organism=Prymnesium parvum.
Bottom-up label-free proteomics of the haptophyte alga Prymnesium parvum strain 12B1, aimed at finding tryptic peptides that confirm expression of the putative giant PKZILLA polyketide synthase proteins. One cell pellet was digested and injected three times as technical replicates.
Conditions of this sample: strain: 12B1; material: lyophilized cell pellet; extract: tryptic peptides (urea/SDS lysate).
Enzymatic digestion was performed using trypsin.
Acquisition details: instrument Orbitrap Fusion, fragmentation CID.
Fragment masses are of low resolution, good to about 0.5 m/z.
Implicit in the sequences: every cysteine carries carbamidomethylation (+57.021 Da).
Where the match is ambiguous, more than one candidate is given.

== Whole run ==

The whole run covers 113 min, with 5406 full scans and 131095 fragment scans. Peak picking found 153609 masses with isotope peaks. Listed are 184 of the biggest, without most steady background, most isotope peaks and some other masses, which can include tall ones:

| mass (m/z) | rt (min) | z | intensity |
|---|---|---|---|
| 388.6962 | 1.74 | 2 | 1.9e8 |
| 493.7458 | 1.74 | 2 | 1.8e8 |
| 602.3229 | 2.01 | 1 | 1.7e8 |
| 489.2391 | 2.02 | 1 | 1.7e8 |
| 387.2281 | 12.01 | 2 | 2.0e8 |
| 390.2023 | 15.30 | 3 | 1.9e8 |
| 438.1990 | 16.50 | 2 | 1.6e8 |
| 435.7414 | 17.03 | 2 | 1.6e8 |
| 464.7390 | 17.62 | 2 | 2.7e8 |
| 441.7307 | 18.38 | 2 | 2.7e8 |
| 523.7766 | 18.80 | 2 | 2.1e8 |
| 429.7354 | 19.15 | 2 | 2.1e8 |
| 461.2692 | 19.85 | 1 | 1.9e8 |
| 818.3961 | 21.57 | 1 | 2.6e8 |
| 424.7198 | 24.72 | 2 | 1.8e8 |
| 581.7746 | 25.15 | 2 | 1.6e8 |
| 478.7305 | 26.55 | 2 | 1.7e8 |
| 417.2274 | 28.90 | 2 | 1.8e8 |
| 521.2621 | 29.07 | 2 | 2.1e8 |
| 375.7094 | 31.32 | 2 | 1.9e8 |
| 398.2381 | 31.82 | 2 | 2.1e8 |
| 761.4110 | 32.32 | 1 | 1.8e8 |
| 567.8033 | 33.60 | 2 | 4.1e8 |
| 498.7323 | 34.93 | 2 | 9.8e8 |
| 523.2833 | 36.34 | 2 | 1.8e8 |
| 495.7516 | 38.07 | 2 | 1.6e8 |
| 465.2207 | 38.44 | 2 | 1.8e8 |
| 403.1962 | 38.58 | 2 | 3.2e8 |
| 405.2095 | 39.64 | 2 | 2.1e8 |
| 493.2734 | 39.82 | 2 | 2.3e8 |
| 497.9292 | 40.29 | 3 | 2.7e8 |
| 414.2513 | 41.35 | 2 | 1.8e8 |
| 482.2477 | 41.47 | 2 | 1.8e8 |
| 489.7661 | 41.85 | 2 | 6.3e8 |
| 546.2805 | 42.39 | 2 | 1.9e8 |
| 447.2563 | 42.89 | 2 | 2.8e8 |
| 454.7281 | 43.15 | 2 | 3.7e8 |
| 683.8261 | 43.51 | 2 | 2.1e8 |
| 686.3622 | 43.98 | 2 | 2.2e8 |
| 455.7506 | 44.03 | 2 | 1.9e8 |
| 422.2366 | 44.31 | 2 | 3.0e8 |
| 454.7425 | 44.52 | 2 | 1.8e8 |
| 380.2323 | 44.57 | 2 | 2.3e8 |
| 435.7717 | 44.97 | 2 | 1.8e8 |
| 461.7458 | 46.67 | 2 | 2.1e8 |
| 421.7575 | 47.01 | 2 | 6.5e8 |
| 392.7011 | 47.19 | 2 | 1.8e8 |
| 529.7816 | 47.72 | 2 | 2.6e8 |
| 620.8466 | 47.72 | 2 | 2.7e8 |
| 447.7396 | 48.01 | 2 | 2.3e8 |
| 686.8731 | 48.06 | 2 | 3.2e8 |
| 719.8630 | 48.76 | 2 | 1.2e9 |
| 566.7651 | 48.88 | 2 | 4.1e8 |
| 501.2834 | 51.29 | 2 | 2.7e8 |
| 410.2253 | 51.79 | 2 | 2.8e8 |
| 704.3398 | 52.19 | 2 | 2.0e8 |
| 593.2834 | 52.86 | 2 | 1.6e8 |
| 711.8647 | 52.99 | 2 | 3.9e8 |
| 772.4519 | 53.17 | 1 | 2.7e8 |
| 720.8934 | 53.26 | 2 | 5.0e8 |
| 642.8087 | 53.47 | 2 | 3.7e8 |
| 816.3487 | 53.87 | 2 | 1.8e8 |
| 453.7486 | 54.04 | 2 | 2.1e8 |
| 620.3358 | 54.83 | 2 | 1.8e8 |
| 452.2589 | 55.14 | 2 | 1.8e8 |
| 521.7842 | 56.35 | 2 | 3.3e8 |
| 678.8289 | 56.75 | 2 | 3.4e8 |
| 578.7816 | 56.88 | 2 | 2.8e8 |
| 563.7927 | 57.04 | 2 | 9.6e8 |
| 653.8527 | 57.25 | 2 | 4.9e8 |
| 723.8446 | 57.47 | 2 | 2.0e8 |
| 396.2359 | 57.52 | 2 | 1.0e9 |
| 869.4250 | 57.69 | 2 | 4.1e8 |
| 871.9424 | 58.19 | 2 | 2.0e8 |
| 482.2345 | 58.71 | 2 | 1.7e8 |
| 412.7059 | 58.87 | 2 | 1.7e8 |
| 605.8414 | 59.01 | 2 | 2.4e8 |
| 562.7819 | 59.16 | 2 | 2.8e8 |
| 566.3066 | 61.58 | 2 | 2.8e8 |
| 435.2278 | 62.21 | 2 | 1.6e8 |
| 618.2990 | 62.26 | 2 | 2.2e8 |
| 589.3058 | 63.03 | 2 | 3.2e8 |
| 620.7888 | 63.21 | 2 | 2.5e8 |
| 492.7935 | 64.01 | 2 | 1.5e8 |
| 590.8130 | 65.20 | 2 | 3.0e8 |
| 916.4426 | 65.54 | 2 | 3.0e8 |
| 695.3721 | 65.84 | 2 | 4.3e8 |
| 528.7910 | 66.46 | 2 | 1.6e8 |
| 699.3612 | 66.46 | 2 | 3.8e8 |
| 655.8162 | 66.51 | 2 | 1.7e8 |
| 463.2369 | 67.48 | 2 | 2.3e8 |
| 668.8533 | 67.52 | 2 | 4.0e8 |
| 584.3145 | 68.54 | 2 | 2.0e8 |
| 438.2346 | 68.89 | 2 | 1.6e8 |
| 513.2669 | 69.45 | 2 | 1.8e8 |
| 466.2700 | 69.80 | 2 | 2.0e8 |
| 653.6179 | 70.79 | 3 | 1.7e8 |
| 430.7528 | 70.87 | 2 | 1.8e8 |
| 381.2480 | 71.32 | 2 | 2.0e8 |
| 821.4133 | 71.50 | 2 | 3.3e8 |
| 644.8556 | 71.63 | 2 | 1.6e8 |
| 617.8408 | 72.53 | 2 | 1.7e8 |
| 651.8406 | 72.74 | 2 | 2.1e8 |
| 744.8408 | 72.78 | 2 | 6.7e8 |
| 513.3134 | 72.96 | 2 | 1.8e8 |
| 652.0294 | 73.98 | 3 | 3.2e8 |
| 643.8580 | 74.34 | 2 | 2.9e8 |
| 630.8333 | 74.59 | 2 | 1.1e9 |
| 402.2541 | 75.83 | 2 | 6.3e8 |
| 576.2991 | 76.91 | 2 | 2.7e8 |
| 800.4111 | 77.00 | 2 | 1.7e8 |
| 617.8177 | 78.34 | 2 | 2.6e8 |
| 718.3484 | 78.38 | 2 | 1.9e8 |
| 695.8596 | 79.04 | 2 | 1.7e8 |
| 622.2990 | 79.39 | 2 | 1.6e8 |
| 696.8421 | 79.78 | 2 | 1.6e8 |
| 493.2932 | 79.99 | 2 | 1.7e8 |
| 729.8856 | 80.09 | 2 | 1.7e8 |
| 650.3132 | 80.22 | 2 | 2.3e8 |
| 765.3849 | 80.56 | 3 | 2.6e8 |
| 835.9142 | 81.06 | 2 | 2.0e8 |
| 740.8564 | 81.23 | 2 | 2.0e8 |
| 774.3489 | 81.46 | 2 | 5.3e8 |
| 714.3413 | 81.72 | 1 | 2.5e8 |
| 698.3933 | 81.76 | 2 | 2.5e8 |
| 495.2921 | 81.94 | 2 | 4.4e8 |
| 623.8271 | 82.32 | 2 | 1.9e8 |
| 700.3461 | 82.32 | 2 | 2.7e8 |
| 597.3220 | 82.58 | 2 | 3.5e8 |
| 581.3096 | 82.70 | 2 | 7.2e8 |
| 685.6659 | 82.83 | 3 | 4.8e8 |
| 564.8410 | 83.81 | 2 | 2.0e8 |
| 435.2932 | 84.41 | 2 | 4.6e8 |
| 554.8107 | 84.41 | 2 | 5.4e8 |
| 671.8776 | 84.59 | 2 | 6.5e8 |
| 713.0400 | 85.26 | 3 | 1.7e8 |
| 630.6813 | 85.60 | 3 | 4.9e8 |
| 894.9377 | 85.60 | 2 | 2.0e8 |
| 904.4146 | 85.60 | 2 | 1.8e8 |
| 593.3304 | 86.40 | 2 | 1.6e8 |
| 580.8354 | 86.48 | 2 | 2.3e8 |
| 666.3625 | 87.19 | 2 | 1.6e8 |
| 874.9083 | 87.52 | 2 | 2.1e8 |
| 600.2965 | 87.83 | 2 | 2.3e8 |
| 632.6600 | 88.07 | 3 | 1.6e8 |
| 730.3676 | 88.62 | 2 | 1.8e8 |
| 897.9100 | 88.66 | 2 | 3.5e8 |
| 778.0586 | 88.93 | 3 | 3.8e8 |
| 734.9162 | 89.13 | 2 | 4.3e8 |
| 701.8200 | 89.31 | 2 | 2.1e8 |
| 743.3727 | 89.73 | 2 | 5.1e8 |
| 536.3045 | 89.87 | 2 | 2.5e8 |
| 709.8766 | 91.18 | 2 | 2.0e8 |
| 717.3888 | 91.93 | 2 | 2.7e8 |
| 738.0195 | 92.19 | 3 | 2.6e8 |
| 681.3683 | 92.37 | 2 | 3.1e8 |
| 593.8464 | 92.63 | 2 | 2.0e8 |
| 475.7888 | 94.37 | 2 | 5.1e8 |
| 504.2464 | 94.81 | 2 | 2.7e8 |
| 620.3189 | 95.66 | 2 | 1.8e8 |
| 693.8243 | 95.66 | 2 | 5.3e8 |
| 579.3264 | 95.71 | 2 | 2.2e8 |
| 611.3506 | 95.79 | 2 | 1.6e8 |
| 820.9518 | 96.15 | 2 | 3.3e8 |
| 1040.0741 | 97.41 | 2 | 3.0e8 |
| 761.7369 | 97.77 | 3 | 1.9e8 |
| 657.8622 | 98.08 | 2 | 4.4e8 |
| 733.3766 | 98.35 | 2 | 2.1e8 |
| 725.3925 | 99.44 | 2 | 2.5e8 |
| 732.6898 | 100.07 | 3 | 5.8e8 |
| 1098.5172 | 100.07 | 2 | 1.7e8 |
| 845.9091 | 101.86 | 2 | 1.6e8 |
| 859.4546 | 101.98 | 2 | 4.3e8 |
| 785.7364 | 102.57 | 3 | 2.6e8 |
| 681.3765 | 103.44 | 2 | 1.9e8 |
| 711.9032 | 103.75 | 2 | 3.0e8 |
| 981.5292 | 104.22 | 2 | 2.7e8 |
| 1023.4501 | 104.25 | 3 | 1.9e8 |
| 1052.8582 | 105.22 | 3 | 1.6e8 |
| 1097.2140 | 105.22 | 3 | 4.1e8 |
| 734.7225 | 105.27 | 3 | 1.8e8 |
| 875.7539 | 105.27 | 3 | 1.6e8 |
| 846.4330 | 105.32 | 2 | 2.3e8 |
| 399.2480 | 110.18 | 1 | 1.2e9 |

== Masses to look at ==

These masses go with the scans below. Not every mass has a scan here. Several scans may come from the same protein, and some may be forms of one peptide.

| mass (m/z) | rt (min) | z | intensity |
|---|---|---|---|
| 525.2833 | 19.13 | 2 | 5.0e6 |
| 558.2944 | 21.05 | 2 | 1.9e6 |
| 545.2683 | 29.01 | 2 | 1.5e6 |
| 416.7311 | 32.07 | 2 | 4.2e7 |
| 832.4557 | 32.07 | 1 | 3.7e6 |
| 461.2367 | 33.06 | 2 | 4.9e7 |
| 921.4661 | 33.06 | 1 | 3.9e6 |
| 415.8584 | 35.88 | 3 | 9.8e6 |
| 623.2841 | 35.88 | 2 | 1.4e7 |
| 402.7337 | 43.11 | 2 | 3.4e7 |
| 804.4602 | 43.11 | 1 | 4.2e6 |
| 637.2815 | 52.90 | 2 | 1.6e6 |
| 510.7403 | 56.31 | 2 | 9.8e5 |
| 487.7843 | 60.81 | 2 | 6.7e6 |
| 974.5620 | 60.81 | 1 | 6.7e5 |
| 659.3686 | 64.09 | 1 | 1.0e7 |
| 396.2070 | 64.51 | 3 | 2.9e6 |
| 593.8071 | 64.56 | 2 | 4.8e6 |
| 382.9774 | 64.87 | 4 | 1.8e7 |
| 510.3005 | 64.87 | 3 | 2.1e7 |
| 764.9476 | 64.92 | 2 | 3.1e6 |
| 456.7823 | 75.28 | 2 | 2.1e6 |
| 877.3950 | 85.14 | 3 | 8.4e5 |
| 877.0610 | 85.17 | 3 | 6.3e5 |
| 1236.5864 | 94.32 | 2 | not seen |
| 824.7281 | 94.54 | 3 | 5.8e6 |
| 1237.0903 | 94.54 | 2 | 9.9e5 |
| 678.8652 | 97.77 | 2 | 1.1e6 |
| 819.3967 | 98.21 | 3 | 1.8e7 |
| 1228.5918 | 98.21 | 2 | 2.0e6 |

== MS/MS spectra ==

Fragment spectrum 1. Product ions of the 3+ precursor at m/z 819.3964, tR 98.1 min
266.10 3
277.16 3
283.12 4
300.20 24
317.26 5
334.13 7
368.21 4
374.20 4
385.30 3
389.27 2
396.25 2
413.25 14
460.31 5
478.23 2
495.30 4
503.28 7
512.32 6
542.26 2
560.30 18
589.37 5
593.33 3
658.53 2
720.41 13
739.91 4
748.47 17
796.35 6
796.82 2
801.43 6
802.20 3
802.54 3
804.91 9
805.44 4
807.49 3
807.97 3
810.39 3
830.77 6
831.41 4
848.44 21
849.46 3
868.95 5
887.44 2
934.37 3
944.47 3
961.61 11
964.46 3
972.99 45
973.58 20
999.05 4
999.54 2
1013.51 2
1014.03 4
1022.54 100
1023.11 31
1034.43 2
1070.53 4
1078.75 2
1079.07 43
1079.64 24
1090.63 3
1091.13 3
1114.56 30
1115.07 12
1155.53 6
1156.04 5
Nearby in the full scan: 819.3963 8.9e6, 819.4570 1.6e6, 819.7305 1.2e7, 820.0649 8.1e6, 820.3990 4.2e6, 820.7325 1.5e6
Best candidate: NNAIVGNIGHFDNEIQMEALEK
Certainty: 99%
Annotated peaks:
- 283.12: b3-17
- 300.20: b3
- 385.30: a4
- 389.27: y3
- 396.25: b4-17
- 413.25: b4
- 460.31: y4
- 495.30: b5-17
- 512.32: b5
- 560.30: b11-18(2+)
- 589.37: y5
- 720.41: y6
- 748.47: b14(2+)
- 804.91: b15(2+)
- 848.44: y7
- 849.46: y7+i
- 868.95: b16(2+)
- 887.44: y15(2+)
- 961.61: y8
- 972.99: y17(2+)
- 999.05: b18(2+)
- 1022.54: y18(2+)
- 1079.07: y19(2+)
- 1090.63: y9
- 1091.13: b20(2+)
- 1114.56: y20(2+)
- 1155.53: b21(2+)

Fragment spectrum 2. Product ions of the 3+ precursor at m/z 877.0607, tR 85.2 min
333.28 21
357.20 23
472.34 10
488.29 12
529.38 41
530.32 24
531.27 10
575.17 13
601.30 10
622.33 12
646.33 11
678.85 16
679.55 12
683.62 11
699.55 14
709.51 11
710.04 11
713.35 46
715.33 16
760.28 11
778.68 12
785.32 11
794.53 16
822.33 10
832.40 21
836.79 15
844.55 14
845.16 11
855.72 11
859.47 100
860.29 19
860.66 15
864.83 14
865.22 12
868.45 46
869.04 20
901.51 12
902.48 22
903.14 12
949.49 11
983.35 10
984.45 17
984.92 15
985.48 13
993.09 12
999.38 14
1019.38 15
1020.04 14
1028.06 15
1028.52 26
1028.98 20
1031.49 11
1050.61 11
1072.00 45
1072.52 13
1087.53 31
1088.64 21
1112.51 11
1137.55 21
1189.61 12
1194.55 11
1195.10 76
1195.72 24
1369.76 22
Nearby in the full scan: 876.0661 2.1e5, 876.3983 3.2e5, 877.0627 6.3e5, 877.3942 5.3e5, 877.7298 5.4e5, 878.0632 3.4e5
Best candidate: LQDMSPDENRDGAIGEGPDALDWK
Certainty: 90%
Annotated peaks:
- 333.28: y2
- 357.20: b3
- 488.29: b4
- 575.17: b5
- 713.35: y14-18(2+)
- 715.33: b13(2+)
- 844.55: y7
- 864.83: b16(2+)
- 901.51: y8
- 999.38: b19(2+)
- 1028.06: y19(2+)
- 1087.53: y10
- 1088.64: y10+i
- 1194.55: y22(2+)

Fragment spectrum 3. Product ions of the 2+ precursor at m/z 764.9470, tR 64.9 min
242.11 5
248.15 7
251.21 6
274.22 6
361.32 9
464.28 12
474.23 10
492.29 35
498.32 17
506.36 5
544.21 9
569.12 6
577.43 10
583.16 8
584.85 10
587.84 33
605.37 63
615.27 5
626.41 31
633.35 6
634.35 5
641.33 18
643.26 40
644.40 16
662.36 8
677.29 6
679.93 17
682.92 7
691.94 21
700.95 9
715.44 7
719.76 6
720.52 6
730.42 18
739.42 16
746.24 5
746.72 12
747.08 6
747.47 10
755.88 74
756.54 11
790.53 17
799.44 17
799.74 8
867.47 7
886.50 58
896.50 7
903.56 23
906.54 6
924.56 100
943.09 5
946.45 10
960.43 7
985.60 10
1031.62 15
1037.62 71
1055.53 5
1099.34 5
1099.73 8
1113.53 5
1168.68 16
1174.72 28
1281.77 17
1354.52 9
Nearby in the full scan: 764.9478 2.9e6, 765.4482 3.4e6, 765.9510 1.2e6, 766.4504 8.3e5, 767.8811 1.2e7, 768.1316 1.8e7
Best candidate: VAALHLGQLGAHLTK
Certainty: 99%
Annotated peaks:
- 242.11: b3
- 248.15: y2
- 361.32: y3
- 464.28: a5
- 474.23: b5-18
- 492.29: b5
- 498.32: y4
- 577.43: a6
- 584.85: b12(2+)
- 587.84: y11(2+)
- 605.37: b6
- 626.41: y6
- 662.36: b7
- 679.93: y13(2+)
- 691.94: b14(2+)
- 715.44: y14(2+)
- 739.42: y7
- 755.88: precursor-18(2+)
- 790.53: b8
- 867.47: y8
- 886.50: b9-17
- 903.56: b9
- 906.54: y9-18
- 924.56: y9
- 1031.62: b11
- 1037.62: y10
- 1168.68: b12
- 1174.72: y11
- 1281.77: b13

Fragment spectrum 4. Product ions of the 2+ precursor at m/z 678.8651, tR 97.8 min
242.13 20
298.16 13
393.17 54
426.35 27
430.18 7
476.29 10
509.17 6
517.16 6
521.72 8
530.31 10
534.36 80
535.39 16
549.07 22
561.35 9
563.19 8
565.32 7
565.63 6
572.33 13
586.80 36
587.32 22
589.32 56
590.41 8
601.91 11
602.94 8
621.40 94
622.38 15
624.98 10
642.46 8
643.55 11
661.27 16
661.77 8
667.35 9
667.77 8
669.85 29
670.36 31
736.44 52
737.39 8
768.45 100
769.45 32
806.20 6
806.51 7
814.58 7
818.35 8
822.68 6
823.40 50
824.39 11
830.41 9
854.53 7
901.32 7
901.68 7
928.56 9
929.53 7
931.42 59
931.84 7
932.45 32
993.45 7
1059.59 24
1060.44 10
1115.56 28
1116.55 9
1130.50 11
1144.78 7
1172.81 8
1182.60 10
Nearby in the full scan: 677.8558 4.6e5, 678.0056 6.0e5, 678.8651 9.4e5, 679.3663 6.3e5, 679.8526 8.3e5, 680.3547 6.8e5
Best candidate: AIIQYFSPYVR
Certainty: 99%
Annotated peaks:
- 298.16: b3
- 426.35: b4
- 530.31: y8(2+)
- 534.36: y4
- 535.39: y4+i
- 561.35: a5
- 572.33: b5-17
- 586.80: y9(2+)
- 589.32: b5
- 590.41: b5+i
- 621.40: y5
- 622.38: y5+i
- 643.55: y10(2+)
- 669.85: precursor-18(2+)
- 736.44: b6
- 737.39: b6+i
- 768.45: y6
- 769.45: y6+i
- 806.51: b7-17
- 823.40: b7
- 824.39: b7+i
- 931.42: y7
- 1059.59: y8
- 1060.44: y8+i
- 1182.60: b10

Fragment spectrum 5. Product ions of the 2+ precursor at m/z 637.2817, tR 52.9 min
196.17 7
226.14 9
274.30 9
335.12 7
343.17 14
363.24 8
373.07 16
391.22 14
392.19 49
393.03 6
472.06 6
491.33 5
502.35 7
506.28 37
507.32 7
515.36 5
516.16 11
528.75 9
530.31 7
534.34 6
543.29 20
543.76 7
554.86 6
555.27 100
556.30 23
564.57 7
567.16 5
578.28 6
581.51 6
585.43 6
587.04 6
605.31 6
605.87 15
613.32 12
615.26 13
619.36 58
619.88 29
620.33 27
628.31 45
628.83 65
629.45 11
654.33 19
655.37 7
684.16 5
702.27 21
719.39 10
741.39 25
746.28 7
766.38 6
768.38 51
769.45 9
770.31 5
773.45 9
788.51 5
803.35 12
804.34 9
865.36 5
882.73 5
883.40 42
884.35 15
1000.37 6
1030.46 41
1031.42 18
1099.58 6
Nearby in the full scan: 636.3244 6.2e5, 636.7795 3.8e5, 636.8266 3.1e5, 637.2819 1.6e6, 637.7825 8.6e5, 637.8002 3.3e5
Best candidate: [+27.9949]-SKFDNVYGCR
Certainty: 85%
Alternatives: none of these, 15%
Annotated peaks:
- 226.14: b2-18
- 335.12: y2
- 363.24: a3
- 373.07: b3-18
- 391.22: b3
- 392.19: y3
- 393.03: y3+i
- 506.28: b4
- 507.32: b4+i
- 555.27: y4
- 556.30: y4+i
- 620.33: b5
- 628.31: precursor-18(2+)
- 654.33: y5
- 655.37: y5+i
- 702.27: b6-17
- 719.39: b6
- 768.38: y6
- 769.45: y6+i
- 883.40: y7
- 884.35: y7+i
- 1030.46: y8
- 1031.42: y8+i
- 1099.58: b9

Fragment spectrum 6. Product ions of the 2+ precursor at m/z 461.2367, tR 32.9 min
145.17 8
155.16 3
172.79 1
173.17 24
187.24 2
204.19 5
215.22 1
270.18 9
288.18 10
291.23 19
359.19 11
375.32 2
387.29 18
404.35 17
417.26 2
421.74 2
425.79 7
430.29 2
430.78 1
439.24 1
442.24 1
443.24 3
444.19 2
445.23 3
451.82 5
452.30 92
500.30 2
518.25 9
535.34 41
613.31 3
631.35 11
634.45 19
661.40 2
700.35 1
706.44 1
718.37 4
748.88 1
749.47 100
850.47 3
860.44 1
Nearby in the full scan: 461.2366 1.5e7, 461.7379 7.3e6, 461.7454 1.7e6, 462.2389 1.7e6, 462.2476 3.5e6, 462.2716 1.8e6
Best candidate: ATDVMLSGK
Certainty: 99%
Annotated peaks:
- 145.17: a2
- 155.16: b2-18
- 173.17: b2
- 204.19: y2
- 270.18: b3-18
- 288.18: b3
- 291.23: y3
- 359.19: a4
- 375.32: y7(2+)
- 387.29: b4
- 404.35: y4
- 425.79: y8(2+)
- 452.30: precursor-18(2+)
- 500.30: b5-18
- 518.25: b5
- 535.34: y5
- 613.31: b6-18
- 631.35: b6
- 634.45: y6
- 700.35: b7-18
- 718.37: b7
- 749.47: y7
- 850.47: y8

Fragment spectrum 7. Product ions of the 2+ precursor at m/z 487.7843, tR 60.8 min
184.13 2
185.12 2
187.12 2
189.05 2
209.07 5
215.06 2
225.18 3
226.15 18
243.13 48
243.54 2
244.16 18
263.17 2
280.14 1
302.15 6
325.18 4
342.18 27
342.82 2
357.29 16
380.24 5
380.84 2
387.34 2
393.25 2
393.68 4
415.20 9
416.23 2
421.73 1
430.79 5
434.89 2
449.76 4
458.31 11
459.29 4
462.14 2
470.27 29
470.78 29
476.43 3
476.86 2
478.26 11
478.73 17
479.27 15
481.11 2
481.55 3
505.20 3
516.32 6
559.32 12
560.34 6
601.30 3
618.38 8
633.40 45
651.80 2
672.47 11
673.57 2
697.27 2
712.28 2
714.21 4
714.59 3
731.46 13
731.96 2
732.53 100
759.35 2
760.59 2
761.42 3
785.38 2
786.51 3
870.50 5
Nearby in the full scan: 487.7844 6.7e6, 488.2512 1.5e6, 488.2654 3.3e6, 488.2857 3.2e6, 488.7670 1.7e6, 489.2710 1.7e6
Best candidate: NQVYLLPK
Certainty: 99%
Annotated peaks:
- 225.18: b2-18
- 226.15: b2-17 or y2-18
- 243.13: b2
- 244.16: y2
- 325.18: b3-17
- 342.18: b3
- 357.29: y3
- 430.79: y7(2+)
- 470.27: y4
- 478.73: precursor-18(2+)
- 505.20: b4
- 601.30: b5-17
- 618.38: b5
- 633.40: y5
- 731.46: b6
- 732.53: y6

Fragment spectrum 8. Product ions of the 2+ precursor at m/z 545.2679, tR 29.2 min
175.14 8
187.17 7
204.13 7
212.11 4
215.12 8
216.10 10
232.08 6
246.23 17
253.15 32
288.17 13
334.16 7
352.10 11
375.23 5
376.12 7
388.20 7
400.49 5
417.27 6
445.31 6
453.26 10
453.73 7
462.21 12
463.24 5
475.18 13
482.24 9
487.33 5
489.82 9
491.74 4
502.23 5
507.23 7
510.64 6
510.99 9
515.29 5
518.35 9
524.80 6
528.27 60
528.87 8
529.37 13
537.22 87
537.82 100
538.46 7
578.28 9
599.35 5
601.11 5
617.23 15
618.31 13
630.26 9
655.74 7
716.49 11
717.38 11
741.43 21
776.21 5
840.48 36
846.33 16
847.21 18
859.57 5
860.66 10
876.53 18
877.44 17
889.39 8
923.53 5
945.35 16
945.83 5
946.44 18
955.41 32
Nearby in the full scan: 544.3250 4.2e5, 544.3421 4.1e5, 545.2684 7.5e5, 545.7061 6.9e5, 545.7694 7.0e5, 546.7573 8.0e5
Best candidate: no reliable match

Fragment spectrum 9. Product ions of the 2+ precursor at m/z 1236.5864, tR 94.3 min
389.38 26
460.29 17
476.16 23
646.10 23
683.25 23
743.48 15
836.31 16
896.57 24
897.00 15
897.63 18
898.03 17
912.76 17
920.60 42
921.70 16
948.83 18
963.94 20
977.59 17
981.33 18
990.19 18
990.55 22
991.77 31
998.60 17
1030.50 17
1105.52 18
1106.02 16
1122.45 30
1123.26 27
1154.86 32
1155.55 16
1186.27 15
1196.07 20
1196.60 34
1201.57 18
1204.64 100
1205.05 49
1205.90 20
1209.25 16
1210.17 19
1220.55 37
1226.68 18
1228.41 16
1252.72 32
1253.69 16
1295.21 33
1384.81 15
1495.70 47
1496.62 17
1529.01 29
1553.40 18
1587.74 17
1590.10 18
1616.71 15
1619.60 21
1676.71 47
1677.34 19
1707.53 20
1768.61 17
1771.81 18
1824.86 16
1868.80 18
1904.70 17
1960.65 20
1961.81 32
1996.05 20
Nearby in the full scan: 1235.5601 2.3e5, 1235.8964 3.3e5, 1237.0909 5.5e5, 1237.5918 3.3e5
Compared with scan 1, this peptide measures about 15.99 Da heavier. The peaks in common include scan 1's y3 and y4. Shifted by that mass, divided by the ion's charge: scan 1's y8 to 977.59, y17(2+) to 981.33, y18(2+) to 1030.50, y20(2+) to 1122.45.
Best candidate: NNAIVGNIGHFDNEIQM[+15.9949]EALEK
Certainty: 99%
Annotated peaks:
- 389.38: y3
- 460.29: y4
- 683.25: b7
- 836.31: b9-17
- 977.59: y8
- 981.33: y17(2+)
- 990.55: b10
- 1030.50: y18(2+)
- 1122.45: y20(2+)
- 1220.55: y10
- 1252.72: b12
- 1253.69: b12+i
- 1495.70: b14
- 1496.62: b14+i
- 1619.60: y13
- 1676.71: y14
- 1771.81: y15-18
- 1960.65: y17

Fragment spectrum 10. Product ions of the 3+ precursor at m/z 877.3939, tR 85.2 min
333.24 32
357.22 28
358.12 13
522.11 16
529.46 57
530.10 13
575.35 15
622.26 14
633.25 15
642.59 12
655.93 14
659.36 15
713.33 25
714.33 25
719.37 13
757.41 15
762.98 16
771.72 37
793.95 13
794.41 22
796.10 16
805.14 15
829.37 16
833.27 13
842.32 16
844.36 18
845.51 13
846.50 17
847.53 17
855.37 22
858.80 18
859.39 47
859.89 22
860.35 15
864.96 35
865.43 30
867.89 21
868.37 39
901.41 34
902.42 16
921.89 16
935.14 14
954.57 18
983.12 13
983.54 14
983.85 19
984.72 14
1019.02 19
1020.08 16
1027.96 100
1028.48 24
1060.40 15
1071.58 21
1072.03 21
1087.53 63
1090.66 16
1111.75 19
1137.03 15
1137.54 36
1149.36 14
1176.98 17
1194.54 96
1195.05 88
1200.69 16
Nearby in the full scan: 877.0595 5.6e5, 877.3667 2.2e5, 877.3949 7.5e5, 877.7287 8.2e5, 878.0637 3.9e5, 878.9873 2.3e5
Best candidate: LQDMSPDENRDGAIGEGPDALDWK via the M+1 peak
Certainty: 90%
Annotated peaks:
- 333.24: y2
- 357.22: b3
- 575.35: b5
- 762.98: b14-18(2+)
- 771.72: b14(2+)
- 844.36: y7
- 864.96: b16(2+)
- 901.41: y8
- 902.42: y8+i
- 921.89: y17(2+)
- 1027.96: y19(2+)
- 1071.58: y20(2+)
- 1087.53: y10
- 1137.03: y21(2+)
- 1149.36: b22(2+)
- 1194.54: y22(2+)
- 1200.69: y11

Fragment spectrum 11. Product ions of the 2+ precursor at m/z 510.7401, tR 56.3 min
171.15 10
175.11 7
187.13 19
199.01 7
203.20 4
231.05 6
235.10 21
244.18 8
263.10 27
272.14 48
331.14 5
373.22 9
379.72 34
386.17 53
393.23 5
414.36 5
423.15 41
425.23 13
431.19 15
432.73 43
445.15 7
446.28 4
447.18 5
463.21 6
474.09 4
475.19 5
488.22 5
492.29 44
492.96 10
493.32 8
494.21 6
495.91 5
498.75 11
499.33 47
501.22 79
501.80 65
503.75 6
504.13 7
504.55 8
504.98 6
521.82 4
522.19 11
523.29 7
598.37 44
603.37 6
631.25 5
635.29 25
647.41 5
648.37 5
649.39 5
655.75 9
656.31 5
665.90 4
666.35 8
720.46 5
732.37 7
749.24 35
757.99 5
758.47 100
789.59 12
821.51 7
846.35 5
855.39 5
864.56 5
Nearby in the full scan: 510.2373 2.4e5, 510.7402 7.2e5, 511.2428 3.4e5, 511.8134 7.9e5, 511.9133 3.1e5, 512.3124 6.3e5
Best candidate: MMCVLNPR
Certainty: 99%
Annotated peaks:
- 175.11: y1
- 235.10: a2
- 263.10: b2
- 272.14: y2
- 379.72: y6(2+)
- 386.17: y3
- 423.15: b3
- 499.33: y4
- 501.80: precursor-18(2+)
- 504.13: b4-18
- 522.19: b4
- 598.37: y5
- 635.29: b5
- 732.37: b6-17
- 749.24: b6
- 758.47: y6
- 846.35: b7

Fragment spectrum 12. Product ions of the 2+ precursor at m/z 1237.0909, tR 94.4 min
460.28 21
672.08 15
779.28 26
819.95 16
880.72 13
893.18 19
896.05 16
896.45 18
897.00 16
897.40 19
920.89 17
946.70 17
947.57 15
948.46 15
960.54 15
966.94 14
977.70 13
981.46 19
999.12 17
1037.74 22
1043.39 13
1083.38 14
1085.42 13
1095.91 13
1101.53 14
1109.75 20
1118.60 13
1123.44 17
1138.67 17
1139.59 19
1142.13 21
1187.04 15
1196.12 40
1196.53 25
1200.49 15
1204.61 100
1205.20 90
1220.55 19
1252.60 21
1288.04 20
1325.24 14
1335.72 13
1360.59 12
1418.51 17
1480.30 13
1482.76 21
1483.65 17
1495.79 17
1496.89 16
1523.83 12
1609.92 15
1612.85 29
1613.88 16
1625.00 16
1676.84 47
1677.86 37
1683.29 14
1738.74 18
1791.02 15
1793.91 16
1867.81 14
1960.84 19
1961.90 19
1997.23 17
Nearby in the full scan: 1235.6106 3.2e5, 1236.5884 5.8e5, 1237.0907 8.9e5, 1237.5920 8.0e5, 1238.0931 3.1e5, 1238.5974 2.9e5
Best candidate: NNAIVGNIGHFDNEIQM[+15.9949]EALEK via the M+1 peak
Certainty: 80%
Alternatives: none of these, 20%
Annotated peaks:
- 460.28: y4
- 779.28: b8-17
- 960.54: y8-17
- 977.70: y8
- 1220.55: y10
- 1252.60: b12
- 1335.72: y11
- 1482.76: y12
- 1483.65: y12+i
- 1495.79: b14
- 1496.89: b14+i
- 1676.84: y14
- 1677.86: y14+i
- 1960.84: y17
- 1961.90: y17+i

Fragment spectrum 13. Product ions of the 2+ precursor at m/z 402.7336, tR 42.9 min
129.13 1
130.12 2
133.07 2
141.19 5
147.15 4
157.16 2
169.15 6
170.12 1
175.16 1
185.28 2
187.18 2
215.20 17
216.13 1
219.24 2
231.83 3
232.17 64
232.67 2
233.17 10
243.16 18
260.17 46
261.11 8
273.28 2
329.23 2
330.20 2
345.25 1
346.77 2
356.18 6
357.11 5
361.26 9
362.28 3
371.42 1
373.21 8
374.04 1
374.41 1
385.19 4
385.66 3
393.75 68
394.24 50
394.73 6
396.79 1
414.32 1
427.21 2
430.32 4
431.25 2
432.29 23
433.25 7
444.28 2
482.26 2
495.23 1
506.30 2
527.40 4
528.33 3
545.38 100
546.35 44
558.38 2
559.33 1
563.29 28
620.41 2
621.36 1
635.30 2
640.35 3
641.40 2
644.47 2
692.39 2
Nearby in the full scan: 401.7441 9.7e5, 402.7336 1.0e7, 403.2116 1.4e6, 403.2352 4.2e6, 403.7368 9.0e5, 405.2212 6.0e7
Best candidate: CVLATIK
Certainty: 90%
Annotated peaks:
- 130.12: y1-17
- 147.15: y1
- 232.17: a2
- 243.16: y2-17
- 260.17: y2 or b2
- 361.26: y3
- 362.28: y3+i
- 373.21: b3
- 374.04: b3+i
- 393.75: precursor-18(2+)
- 432.29: y4
- 433.25: y4+i
- 545.38: y5
- 546.35: y5+i
- 640.35: b6-18
- 644.47: y6

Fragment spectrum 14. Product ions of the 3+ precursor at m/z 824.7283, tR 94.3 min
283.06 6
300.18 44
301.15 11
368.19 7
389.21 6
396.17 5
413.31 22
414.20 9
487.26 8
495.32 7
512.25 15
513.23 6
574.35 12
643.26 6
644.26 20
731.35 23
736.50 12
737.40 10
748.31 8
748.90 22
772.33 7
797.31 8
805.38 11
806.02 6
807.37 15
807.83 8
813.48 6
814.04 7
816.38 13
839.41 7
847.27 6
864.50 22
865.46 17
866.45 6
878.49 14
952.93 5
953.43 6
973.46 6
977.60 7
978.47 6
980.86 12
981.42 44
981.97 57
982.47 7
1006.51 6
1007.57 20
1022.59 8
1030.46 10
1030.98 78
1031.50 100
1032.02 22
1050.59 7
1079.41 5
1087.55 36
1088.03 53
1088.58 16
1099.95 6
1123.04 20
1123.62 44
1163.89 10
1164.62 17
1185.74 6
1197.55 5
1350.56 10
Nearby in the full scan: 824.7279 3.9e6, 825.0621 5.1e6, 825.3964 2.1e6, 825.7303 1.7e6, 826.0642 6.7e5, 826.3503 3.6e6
Same neutral mass as scan 9, at another charge and at about the same time. Recurring here: that scan's y3, y8, y17(2+) and y18(2+).
Best candidate: NNAIVGNIGHFDNEIQM[+15.9949]EALEK
Certainty: 99%
Annotated peaks:
- 300.18: b3
- 389.21: y3
- 396.17: b4-17
- 413.31: b4
- 495.32: b5-17
- 512.25: b5
- 513.23: b5+i
- 736.50: y6
- 748.31: b14(2+)
- 805.38: b15(2+)
- 864.50: y7
- 973.46: b10-17
- 977.60: y8
- 981.42: y17(2+)
- 1030.98: y18(2+)
- 1123.04: y20(2+)
- 1163.89: b21(2+)

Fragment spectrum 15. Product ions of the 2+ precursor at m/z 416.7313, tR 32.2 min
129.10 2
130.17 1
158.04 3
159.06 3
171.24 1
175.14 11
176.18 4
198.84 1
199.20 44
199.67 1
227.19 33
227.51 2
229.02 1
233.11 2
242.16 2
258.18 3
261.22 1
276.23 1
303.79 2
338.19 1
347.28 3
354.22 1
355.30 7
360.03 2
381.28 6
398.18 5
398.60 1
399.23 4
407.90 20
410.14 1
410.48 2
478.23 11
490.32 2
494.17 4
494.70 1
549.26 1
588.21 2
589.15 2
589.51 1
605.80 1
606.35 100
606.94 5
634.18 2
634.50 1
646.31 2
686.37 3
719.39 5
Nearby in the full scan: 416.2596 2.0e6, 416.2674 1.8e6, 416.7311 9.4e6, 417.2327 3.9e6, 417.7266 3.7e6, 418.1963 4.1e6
Best candidate: LIQMAEK
Certainty: 99%
Annotated peaks:
- 199.20: a2
- 227.19: b2
- 258.18: y2-18
- 347.28: y3
- 355.30: b3
- 407.90: precursor-18(2+)
- 478.23: y4
- 588.21: y5-18
- 606.35: y5
- 686.37: b6
- 719.39: y6

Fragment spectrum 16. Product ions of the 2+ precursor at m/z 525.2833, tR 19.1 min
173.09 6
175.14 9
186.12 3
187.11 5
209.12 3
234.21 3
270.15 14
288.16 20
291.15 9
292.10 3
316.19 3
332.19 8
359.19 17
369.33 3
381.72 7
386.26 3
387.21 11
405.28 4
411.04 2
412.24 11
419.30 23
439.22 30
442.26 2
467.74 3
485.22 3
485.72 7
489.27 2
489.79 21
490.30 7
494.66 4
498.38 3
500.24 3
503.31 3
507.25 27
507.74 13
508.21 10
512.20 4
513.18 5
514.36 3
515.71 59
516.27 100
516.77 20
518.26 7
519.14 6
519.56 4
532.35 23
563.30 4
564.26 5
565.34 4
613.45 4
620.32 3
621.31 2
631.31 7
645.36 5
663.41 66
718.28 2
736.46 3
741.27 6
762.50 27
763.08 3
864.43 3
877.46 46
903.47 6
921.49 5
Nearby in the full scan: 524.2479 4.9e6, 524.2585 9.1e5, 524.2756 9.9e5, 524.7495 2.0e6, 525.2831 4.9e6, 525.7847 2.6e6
Against scan 6, the neutral mass is about 128.09 Da heavier. Recurring here: scan 6's b2, b3, b4, b5, b6 and b7. Moved by the same mass: scan 6's y3 to 419.30 (y4 here), y4 to 532.35 (y5 here), y5 to 663.41 (y6 here), y6 to 762.50 (y7 here), y7 to 877.46 (y8 here).
Best candidate: ATDVMLSGKK
Certainty: 99%
Annotated peaks:
- 173.09: b2
- 270.15: b3-18
- 288.16: b3
- 359.19: a4
- 381.72: y7(2+)
- 387.21: b4
- 419.30: y4
- 439.22: y8(2+)
- 489.79: y9(2+)
- 500.24: b5-18
- 516.27: precursor-18(2+)
- 518.26: b5
- 532.35: y5
- 631.31: b6
- 645.36: y6-18
- 663.41: y6
- 718.28: b7
- 762.50: y7
- 877.46: y8
- 903.47: b9

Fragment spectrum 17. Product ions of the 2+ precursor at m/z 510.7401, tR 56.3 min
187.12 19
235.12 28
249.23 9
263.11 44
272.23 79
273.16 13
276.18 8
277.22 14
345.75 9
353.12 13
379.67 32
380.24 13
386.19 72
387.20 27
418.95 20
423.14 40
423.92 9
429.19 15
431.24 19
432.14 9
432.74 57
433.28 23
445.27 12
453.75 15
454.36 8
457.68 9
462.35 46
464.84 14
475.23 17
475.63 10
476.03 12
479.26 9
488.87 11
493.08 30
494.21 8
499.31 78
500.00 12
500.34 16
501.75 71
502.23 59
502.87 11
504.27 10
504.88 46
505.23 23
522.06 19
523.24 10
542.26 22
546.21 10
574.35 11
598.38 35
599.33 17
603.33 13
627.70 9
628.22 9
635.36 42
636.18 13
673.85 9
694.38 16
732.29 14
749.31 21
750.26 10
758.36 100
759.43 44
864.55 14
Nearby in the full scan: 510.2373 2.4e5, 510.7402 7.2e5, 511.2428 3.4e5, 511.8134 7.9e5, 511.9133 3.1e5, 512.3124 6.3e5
Same precursor as scan 11 and at about the same time. The peaks in common include that scan's b5, b6, y2, y3, y4, y5, y6 and y6(2+).
Best candidate: MMCVLNPR
Certainty: 99%
Annotated peaks:
- 235.12: a2
- 263.11: b2
- 272.23: y2
- 379.67: y6(2+)
- 386.19: y3
- 387.20: y3+i
- 423.14: b3
- 445.27: y7(2+)
- 499.31: y4
- 501.75: precursor-18(2+)
- 504.27: b4-18
- 598.38: y5
- 599.33: y5+i
- 635.36: b5
- 636.18: b5+i
- 732.29: b6-17
- 749.31: b6
- 750.26: b6+i
- 758.36: y6
- 759.43: y6+i

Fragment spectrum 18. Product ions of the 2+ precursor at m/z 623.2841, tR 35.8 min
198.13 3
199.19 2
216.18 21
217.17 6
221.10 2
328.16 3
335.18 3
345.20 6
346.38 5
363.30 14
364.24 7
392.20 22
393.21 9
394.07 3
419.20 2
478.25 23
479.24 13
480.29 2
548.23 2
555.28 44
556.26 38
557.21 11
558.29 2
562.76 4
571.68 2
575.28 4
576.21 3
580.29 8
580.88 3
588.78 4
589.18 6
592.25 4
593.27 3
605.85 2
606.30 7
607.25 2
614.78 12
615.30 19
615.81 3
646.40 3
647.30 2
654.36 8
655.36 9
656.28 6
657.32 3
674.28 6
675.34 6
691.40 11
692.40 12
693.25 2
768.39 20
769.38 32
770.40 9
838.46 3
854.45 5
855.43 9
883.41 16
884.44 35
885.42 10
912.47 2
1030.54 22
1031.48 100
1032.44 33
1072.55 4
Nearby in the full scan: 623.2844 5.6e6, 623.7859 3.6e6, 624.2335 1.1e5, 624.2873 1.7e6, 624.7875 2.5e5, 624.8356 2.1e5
Compared with scan 5, the neutral mass is about 28.00 Da lighter. Shared peaks include that scan's y3, y4, y5, y6, y7 and y8. Moved by the same mass: scan 5's b3 to 363.30, b4 to 478.25, b5 to 592.25, b6 to 691.40.
Best candidate: SKFDNVYGCR
Certainty: 99%
Annotated peaks:
- 198.13: b2-18
- 216.18: b2
- 345.20: b3-18
- 363.30: b3
- 392.20: y3
- 478.25: b4
- 555.28: y4
- 575.28: b5-17
- 592.25: b5
- 654.36: y5
- 674.28: b6-17
- 691.40: b6
- 768.39: y6
- 854.45: b7
- 883.41: y7
- 1030.54: y8

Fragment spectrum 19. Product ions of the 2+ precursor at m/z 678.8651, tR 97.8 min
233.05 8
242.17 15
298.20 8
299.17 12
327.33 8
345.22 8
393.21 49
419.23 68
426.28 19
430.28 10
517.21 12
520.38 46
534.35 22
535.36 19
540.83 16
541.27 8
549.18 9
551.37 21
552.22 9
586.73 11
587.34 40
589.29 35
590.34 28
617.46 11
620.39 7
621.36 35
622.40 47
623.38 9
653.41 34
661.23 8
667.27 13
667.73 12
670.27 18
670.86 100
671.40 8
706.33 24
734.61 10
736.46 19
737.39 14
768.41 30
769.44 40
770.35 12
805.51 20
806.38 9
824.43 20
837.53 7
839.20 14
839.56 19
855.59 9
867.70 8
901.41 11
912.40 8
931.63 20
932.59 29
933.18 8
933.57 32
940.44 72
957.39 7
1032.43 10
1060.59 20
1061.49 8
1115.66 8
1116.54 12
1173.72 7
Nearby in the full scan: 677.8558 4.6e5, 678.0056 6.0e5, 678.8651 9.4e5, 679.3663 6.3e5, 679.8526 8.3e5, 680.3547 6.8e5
Same precursor as scan 4 and at about the same time. Recurring here: that scan's b4, b5, b6, y4, y5, y6, y7 and y9(2+).
Best candidate: AIIQYFSPYVR
Certainty: 99%
Annotated peaks:
- 298.20: b3
- 419.23: y3-18
- 426.28: b4
- 534.35: y4
- 586.73: y9(2+)
- 589.29: b5
- 621.36: y5
- 736.46: b6
- 768.41: y6
- 805.51: b7-18
- 931.63: y7

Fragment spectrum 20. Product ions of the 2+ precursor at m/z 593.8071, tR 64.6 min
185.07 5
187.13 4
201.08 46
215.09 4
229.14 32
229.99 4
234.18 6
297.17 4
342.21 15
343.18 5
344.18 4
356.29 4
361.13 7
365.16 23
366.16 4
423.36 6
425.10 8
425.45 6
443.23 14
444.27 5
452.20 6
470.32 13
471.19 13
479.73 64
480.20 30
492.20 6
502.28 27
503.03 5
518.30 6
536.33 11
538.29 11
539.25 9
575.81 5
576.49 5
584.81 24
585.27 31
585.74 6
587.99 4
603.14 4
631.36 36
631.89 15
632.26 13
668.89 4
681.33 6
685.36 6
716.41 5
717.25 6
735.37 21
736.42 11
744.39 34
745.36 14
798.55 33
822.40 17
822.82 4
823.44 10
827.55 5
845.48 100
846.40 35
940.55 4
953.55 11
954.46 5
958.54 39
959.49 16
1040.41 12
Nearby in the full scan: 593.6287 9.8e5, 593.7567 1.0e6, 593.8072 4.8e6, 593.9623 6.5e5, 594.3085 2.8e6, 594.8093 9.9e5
Best candidate: DIITLEHMSK
Certainty: 99%
Annotated peaks:
- 201.08: a2
- 229.14: b2
- 234.18: y2
- 342.21: b3
- 365.16: y3
- 366.16: y3+i
- 423.36: y7(2+)
- 443.23: b4
- 444.27: b4+i
- 479.73: y8(2+)
- 502.28: y4
- 536.33: y9(2+)
- 538.29: b5-18
- 584.81: precursor-18(2+)
- 631.36: y5
- 685.36: b6
- 744.39: y6
- 745.36: y6+i
- 822.40: b7
- 845.48: y7
- 846.40: y7+i
- 940.55: y8-18
- 953.55: b8
- 954.46: b8+i
- 958.54: y8
- 959.49: y8+i
- 1040.41: b9

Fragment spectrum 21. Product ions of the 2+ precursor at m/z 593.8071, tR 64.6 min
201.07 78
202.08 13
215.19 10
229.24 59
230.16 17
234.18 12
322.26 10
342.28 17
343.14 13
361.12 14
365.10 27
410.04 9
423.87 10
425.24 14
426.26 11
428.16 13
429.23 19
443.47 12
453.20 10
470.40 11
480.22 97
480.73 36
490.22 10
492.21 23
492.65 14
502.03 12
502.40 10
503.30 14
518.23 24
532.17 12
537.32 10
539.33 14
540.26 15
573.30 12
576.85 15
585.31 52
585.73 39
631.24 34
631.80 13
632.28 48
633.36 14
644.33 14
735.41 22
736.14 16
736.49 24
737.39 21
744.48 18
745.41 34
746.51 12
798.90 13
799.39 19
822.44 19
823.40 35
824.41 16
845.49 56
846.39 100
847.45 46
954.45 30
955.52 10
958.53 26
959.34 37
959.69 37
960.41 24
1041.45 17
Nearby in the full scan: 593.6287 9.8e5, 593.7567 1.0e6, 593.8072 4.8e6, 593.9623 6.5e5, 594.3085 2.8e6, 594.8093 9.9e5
The same precursor as scan 20 and at about the same time. Shared peaks include scan 20's y2, y3, y4, y5, y6, y7, y8 and y8(2+).
Best candidate: DIITLEHMSK
Certainty: 99%
Annotated peaks:
- 201.07: a2
- 229.24: b2
- 234.18: y2
- 342.28: b3
- 365.10: y3
- 425.24: b4-18
- 480.22: y8(2+)
- 502.40: y4
- 585.73: precursor-17(2+)
- 631.24: y5
- 744.48: y6
- 822.44: b7
- 845.49: y7
- 958.53: y8

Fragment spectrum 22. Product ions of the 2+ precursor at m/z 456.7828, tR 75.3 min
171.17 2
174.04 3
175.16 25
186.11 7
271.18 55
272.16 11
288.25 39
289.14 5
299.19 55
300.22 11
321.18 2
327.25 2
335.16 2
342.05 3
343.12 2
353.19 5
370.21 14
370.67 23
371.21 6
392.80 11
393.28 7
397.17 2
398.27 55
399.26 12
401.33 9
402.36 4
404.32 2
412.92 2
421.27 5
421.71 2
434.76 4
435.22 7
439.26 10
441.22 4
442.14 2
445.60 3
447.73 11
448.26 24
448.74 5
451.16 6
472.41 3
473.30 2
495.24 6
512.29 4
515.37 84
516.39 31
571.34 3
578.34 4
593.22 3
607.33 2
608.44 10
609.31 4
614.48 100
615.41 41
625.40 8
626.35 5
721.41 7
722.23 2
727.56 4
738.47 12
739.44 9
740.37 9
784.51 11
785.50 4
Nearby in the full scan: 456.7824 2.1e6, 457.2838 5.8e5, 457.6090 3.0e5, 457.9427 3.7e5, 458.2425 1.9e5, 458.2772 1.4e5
Best candidate: AGGLVNLIR
Certainty: 99%
Annotated peaks:
- 175.16: y1
- 186.11: b3
- 271.18: y2-17 or a4
- 288.25: y2
- 299.19: b4
- 392.80: y7(2+)
- 398.27: b5
- 399.26: b5+i
- 401.33: y3
- 421.27: y8(2+)
- 447.73: precursor-18(2+)
- 495.24: b6-17
- 512.29: b6
- 515.37: y4
- 516.39: y4+i
- 607.33: b7-18
- 608.44: b7-17
- 609.31: b7-17+i
- 614.48: y5
- 615.41: y5+i
- 625.40: b7
- 721.41: b8-17
- 722.23: b8-17+i
- 727.56: y6
- 738.47: b8
- 784.51: y7
- 785.50: y7+i

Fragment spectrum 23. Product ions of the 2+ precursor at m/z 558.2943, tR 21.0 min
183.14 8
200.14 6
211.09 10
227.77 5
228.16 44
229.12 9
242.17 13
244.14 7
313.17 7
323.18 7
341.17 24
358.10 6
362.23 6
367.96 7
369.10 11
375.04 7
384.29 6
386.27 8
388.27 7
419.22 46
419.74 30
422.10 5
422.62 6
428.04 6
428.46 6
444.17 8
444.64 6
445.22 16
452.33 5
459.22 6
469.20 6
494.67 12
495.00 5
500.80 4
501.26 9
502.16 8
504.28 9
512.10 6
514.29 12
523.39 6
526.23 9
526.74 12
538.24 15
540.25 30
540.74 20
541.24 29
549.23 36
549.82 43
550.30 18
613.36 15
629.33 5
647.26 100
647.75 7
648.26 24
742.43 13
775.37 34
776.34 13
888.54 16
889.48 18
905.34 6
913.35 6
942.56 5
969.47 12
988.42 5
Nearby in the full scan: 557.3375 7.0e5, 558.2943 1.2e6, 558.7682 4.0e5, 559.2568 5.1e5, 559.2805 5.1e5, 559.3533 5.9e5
Best candidate: LNIKPQCDK
Certainty: 99%
Annotated peaks:
- 200.14: a2
- 211.09: b2-17
- 228.16: b2
- 244.14: y2-18
- 313.17: a3
- 323.18: b3-18
- 341.17: b3
- 388.27: y6(2+)
- 422.10: y3
- 445.22: y7(2+)
- 452.33: b4-17
- 469.20: b4
- 549.23: precursor-18(2+)
- 629.33: y5-18
- 647.26: y5
- 775.37: y6
- 776.34: y6+i
- 888.54: y7
- 969.47: b8

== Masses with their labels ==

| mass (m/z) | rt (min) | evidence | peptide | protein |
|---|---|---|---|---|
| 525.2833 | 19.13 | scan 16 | ATDVMLSGKK | Multifunctional fusion protein (A0AB34JV15) |
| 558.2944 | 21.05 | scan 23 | LNIKPQCDK | Multifunctional fusion protein (A0AB34JV15) |
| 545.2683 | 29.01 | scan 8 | no label | - |
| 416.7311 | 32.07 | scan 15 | LIQMAEK | Multifunctional fusion protein (A0AB34JV15) |
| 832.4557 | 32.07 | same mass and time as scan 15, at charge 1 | LIQMAEK | Multifunctional fusion protein (A0AB34JV15) |
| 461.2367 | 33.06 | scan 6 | ATDVMLSGK | Multifunctional fusion protein (A0AB34JV15) |
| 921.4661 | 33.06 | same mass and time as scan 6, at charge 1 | ATDVMLSGK | Multifunctional fusion protein (A0AB34JV15) |
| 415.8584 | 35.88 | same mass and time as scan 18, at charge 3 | SKFDNVYGCR | Multifunctional fusion protein (A0AB34JV15) |
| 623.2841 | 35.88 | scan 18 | SKFDNVYGCR | Multifunctional fusion protein (A0AB34JV15) |
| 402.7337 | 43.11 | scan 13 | CVLATIK | Multifunctional fusion protein (A0AB34JV15) |
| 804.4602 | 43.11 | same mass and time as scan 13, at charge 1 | CVLATIK | Multifunctional fusion protein (A0AB34JV15) |
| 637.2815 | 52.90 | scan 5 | [+27.9949]-SKFDNVYGCR | Multifunctional fusion protein (A0AB34JV15) |
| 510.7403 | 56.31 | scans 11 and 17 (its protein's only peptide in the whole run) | MMCVLNPR | Protein YIPF (A0AB34IHZ5) (rests on one peptide) |
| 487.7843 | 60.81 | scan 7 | NQVYLLPK | Multifunctional fusion protein (A0AB34JV15) |
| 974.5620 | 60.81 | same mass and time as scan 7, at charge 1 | NQVYLLPK | Multifunctional fusion protein (A0AB34JV15) |
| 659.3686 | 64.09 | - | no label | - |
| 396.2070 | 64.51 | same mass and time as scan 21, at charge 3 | DIITLEHMSK | Multifunctional fusion protein (A0AB34JV15) |
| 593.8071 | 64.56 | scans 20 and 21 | DIITLEHMSK | Multifunctional fusion protein (A0AB34JV15) |
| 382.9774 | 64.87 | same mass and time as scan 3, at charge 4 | VAALHLGQLGAHLTK | Multifunctional fusion protein (A0AB34JV15) |
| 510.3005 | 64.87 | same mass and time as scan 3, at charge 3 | VAALHLGQLGAHLTK | Multifunctional fusion protein (A0AB34JV15) |
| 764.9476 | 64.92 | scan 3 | VAALHLGQLGAHLTK | Multifunctional fusion protein (A0AB34JV15) |
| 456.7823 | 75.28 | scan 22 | AGGLVNLIR | Glycosyltransferase subfamily 4-like N-terminal domain-containing protein (A0AB34JIJ2) |
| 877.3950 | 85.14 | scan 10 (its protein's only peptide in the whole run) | LQDMSPDENRDGAIGEGPDALDWK via the M+1 peak | Uncharacterized protein (A0AB34JK51) (rests on one peptide) |
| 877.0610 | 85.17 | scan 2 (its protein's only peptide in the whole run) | LQDMSPDENRDGAIGEGPDALDWK | Uncharacterized protein (A0AB34JK51) (rests on one peptide) |
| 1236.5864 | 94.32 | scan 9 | NNAIVGNIGHFDNEIQM[+15.9949]EALEK | Multifunctional fusion protein (A0AB34JV15) |
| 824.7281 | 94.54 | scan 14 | NNAIVGNIGHFDNEIQM[+15.9949]EALEK | Multifunctional fusion protein (A0AB34JV15) |
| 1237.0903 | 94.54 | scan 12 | NNAIVGNIGHFDNEIQM[+15.9949]EALEK via the M+1 peak (uncertain) | Multifunctional fusion protein (A0AB34JV15), if the peptide is right |
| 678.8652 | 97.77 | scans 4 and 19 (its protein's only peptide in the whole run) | AIIQYFSPYVR | PCI domain-containing protein (A0AB34IEU7) (rests on one peptide) |
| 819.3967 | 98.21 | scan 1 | NNAIVGNIGHFDNEIQMEALEK | Multifunctional fusion protein (A0AB34JV15) |
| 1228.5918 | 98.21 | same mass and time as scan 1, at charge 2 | NNAIVGNIGHFDNEIQMEALEK | Multifunctional fusion protein (A0AB34JV15) |

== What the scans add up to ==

- Scans 1, 3, 5, 6, 7, 9, 13, 14, 15, 16, 18, 20, 21 and 23: 10 peptides of Multifunctional fusion protein (AB1Y20_019795, A0AB34JV15). These scans cover residues 613-619, 650-656, 673-682, 692-701, 766-775, 778-799, 804-812, 875-882 and 888-902 of its 926 residues. Scan 12 may belong here too.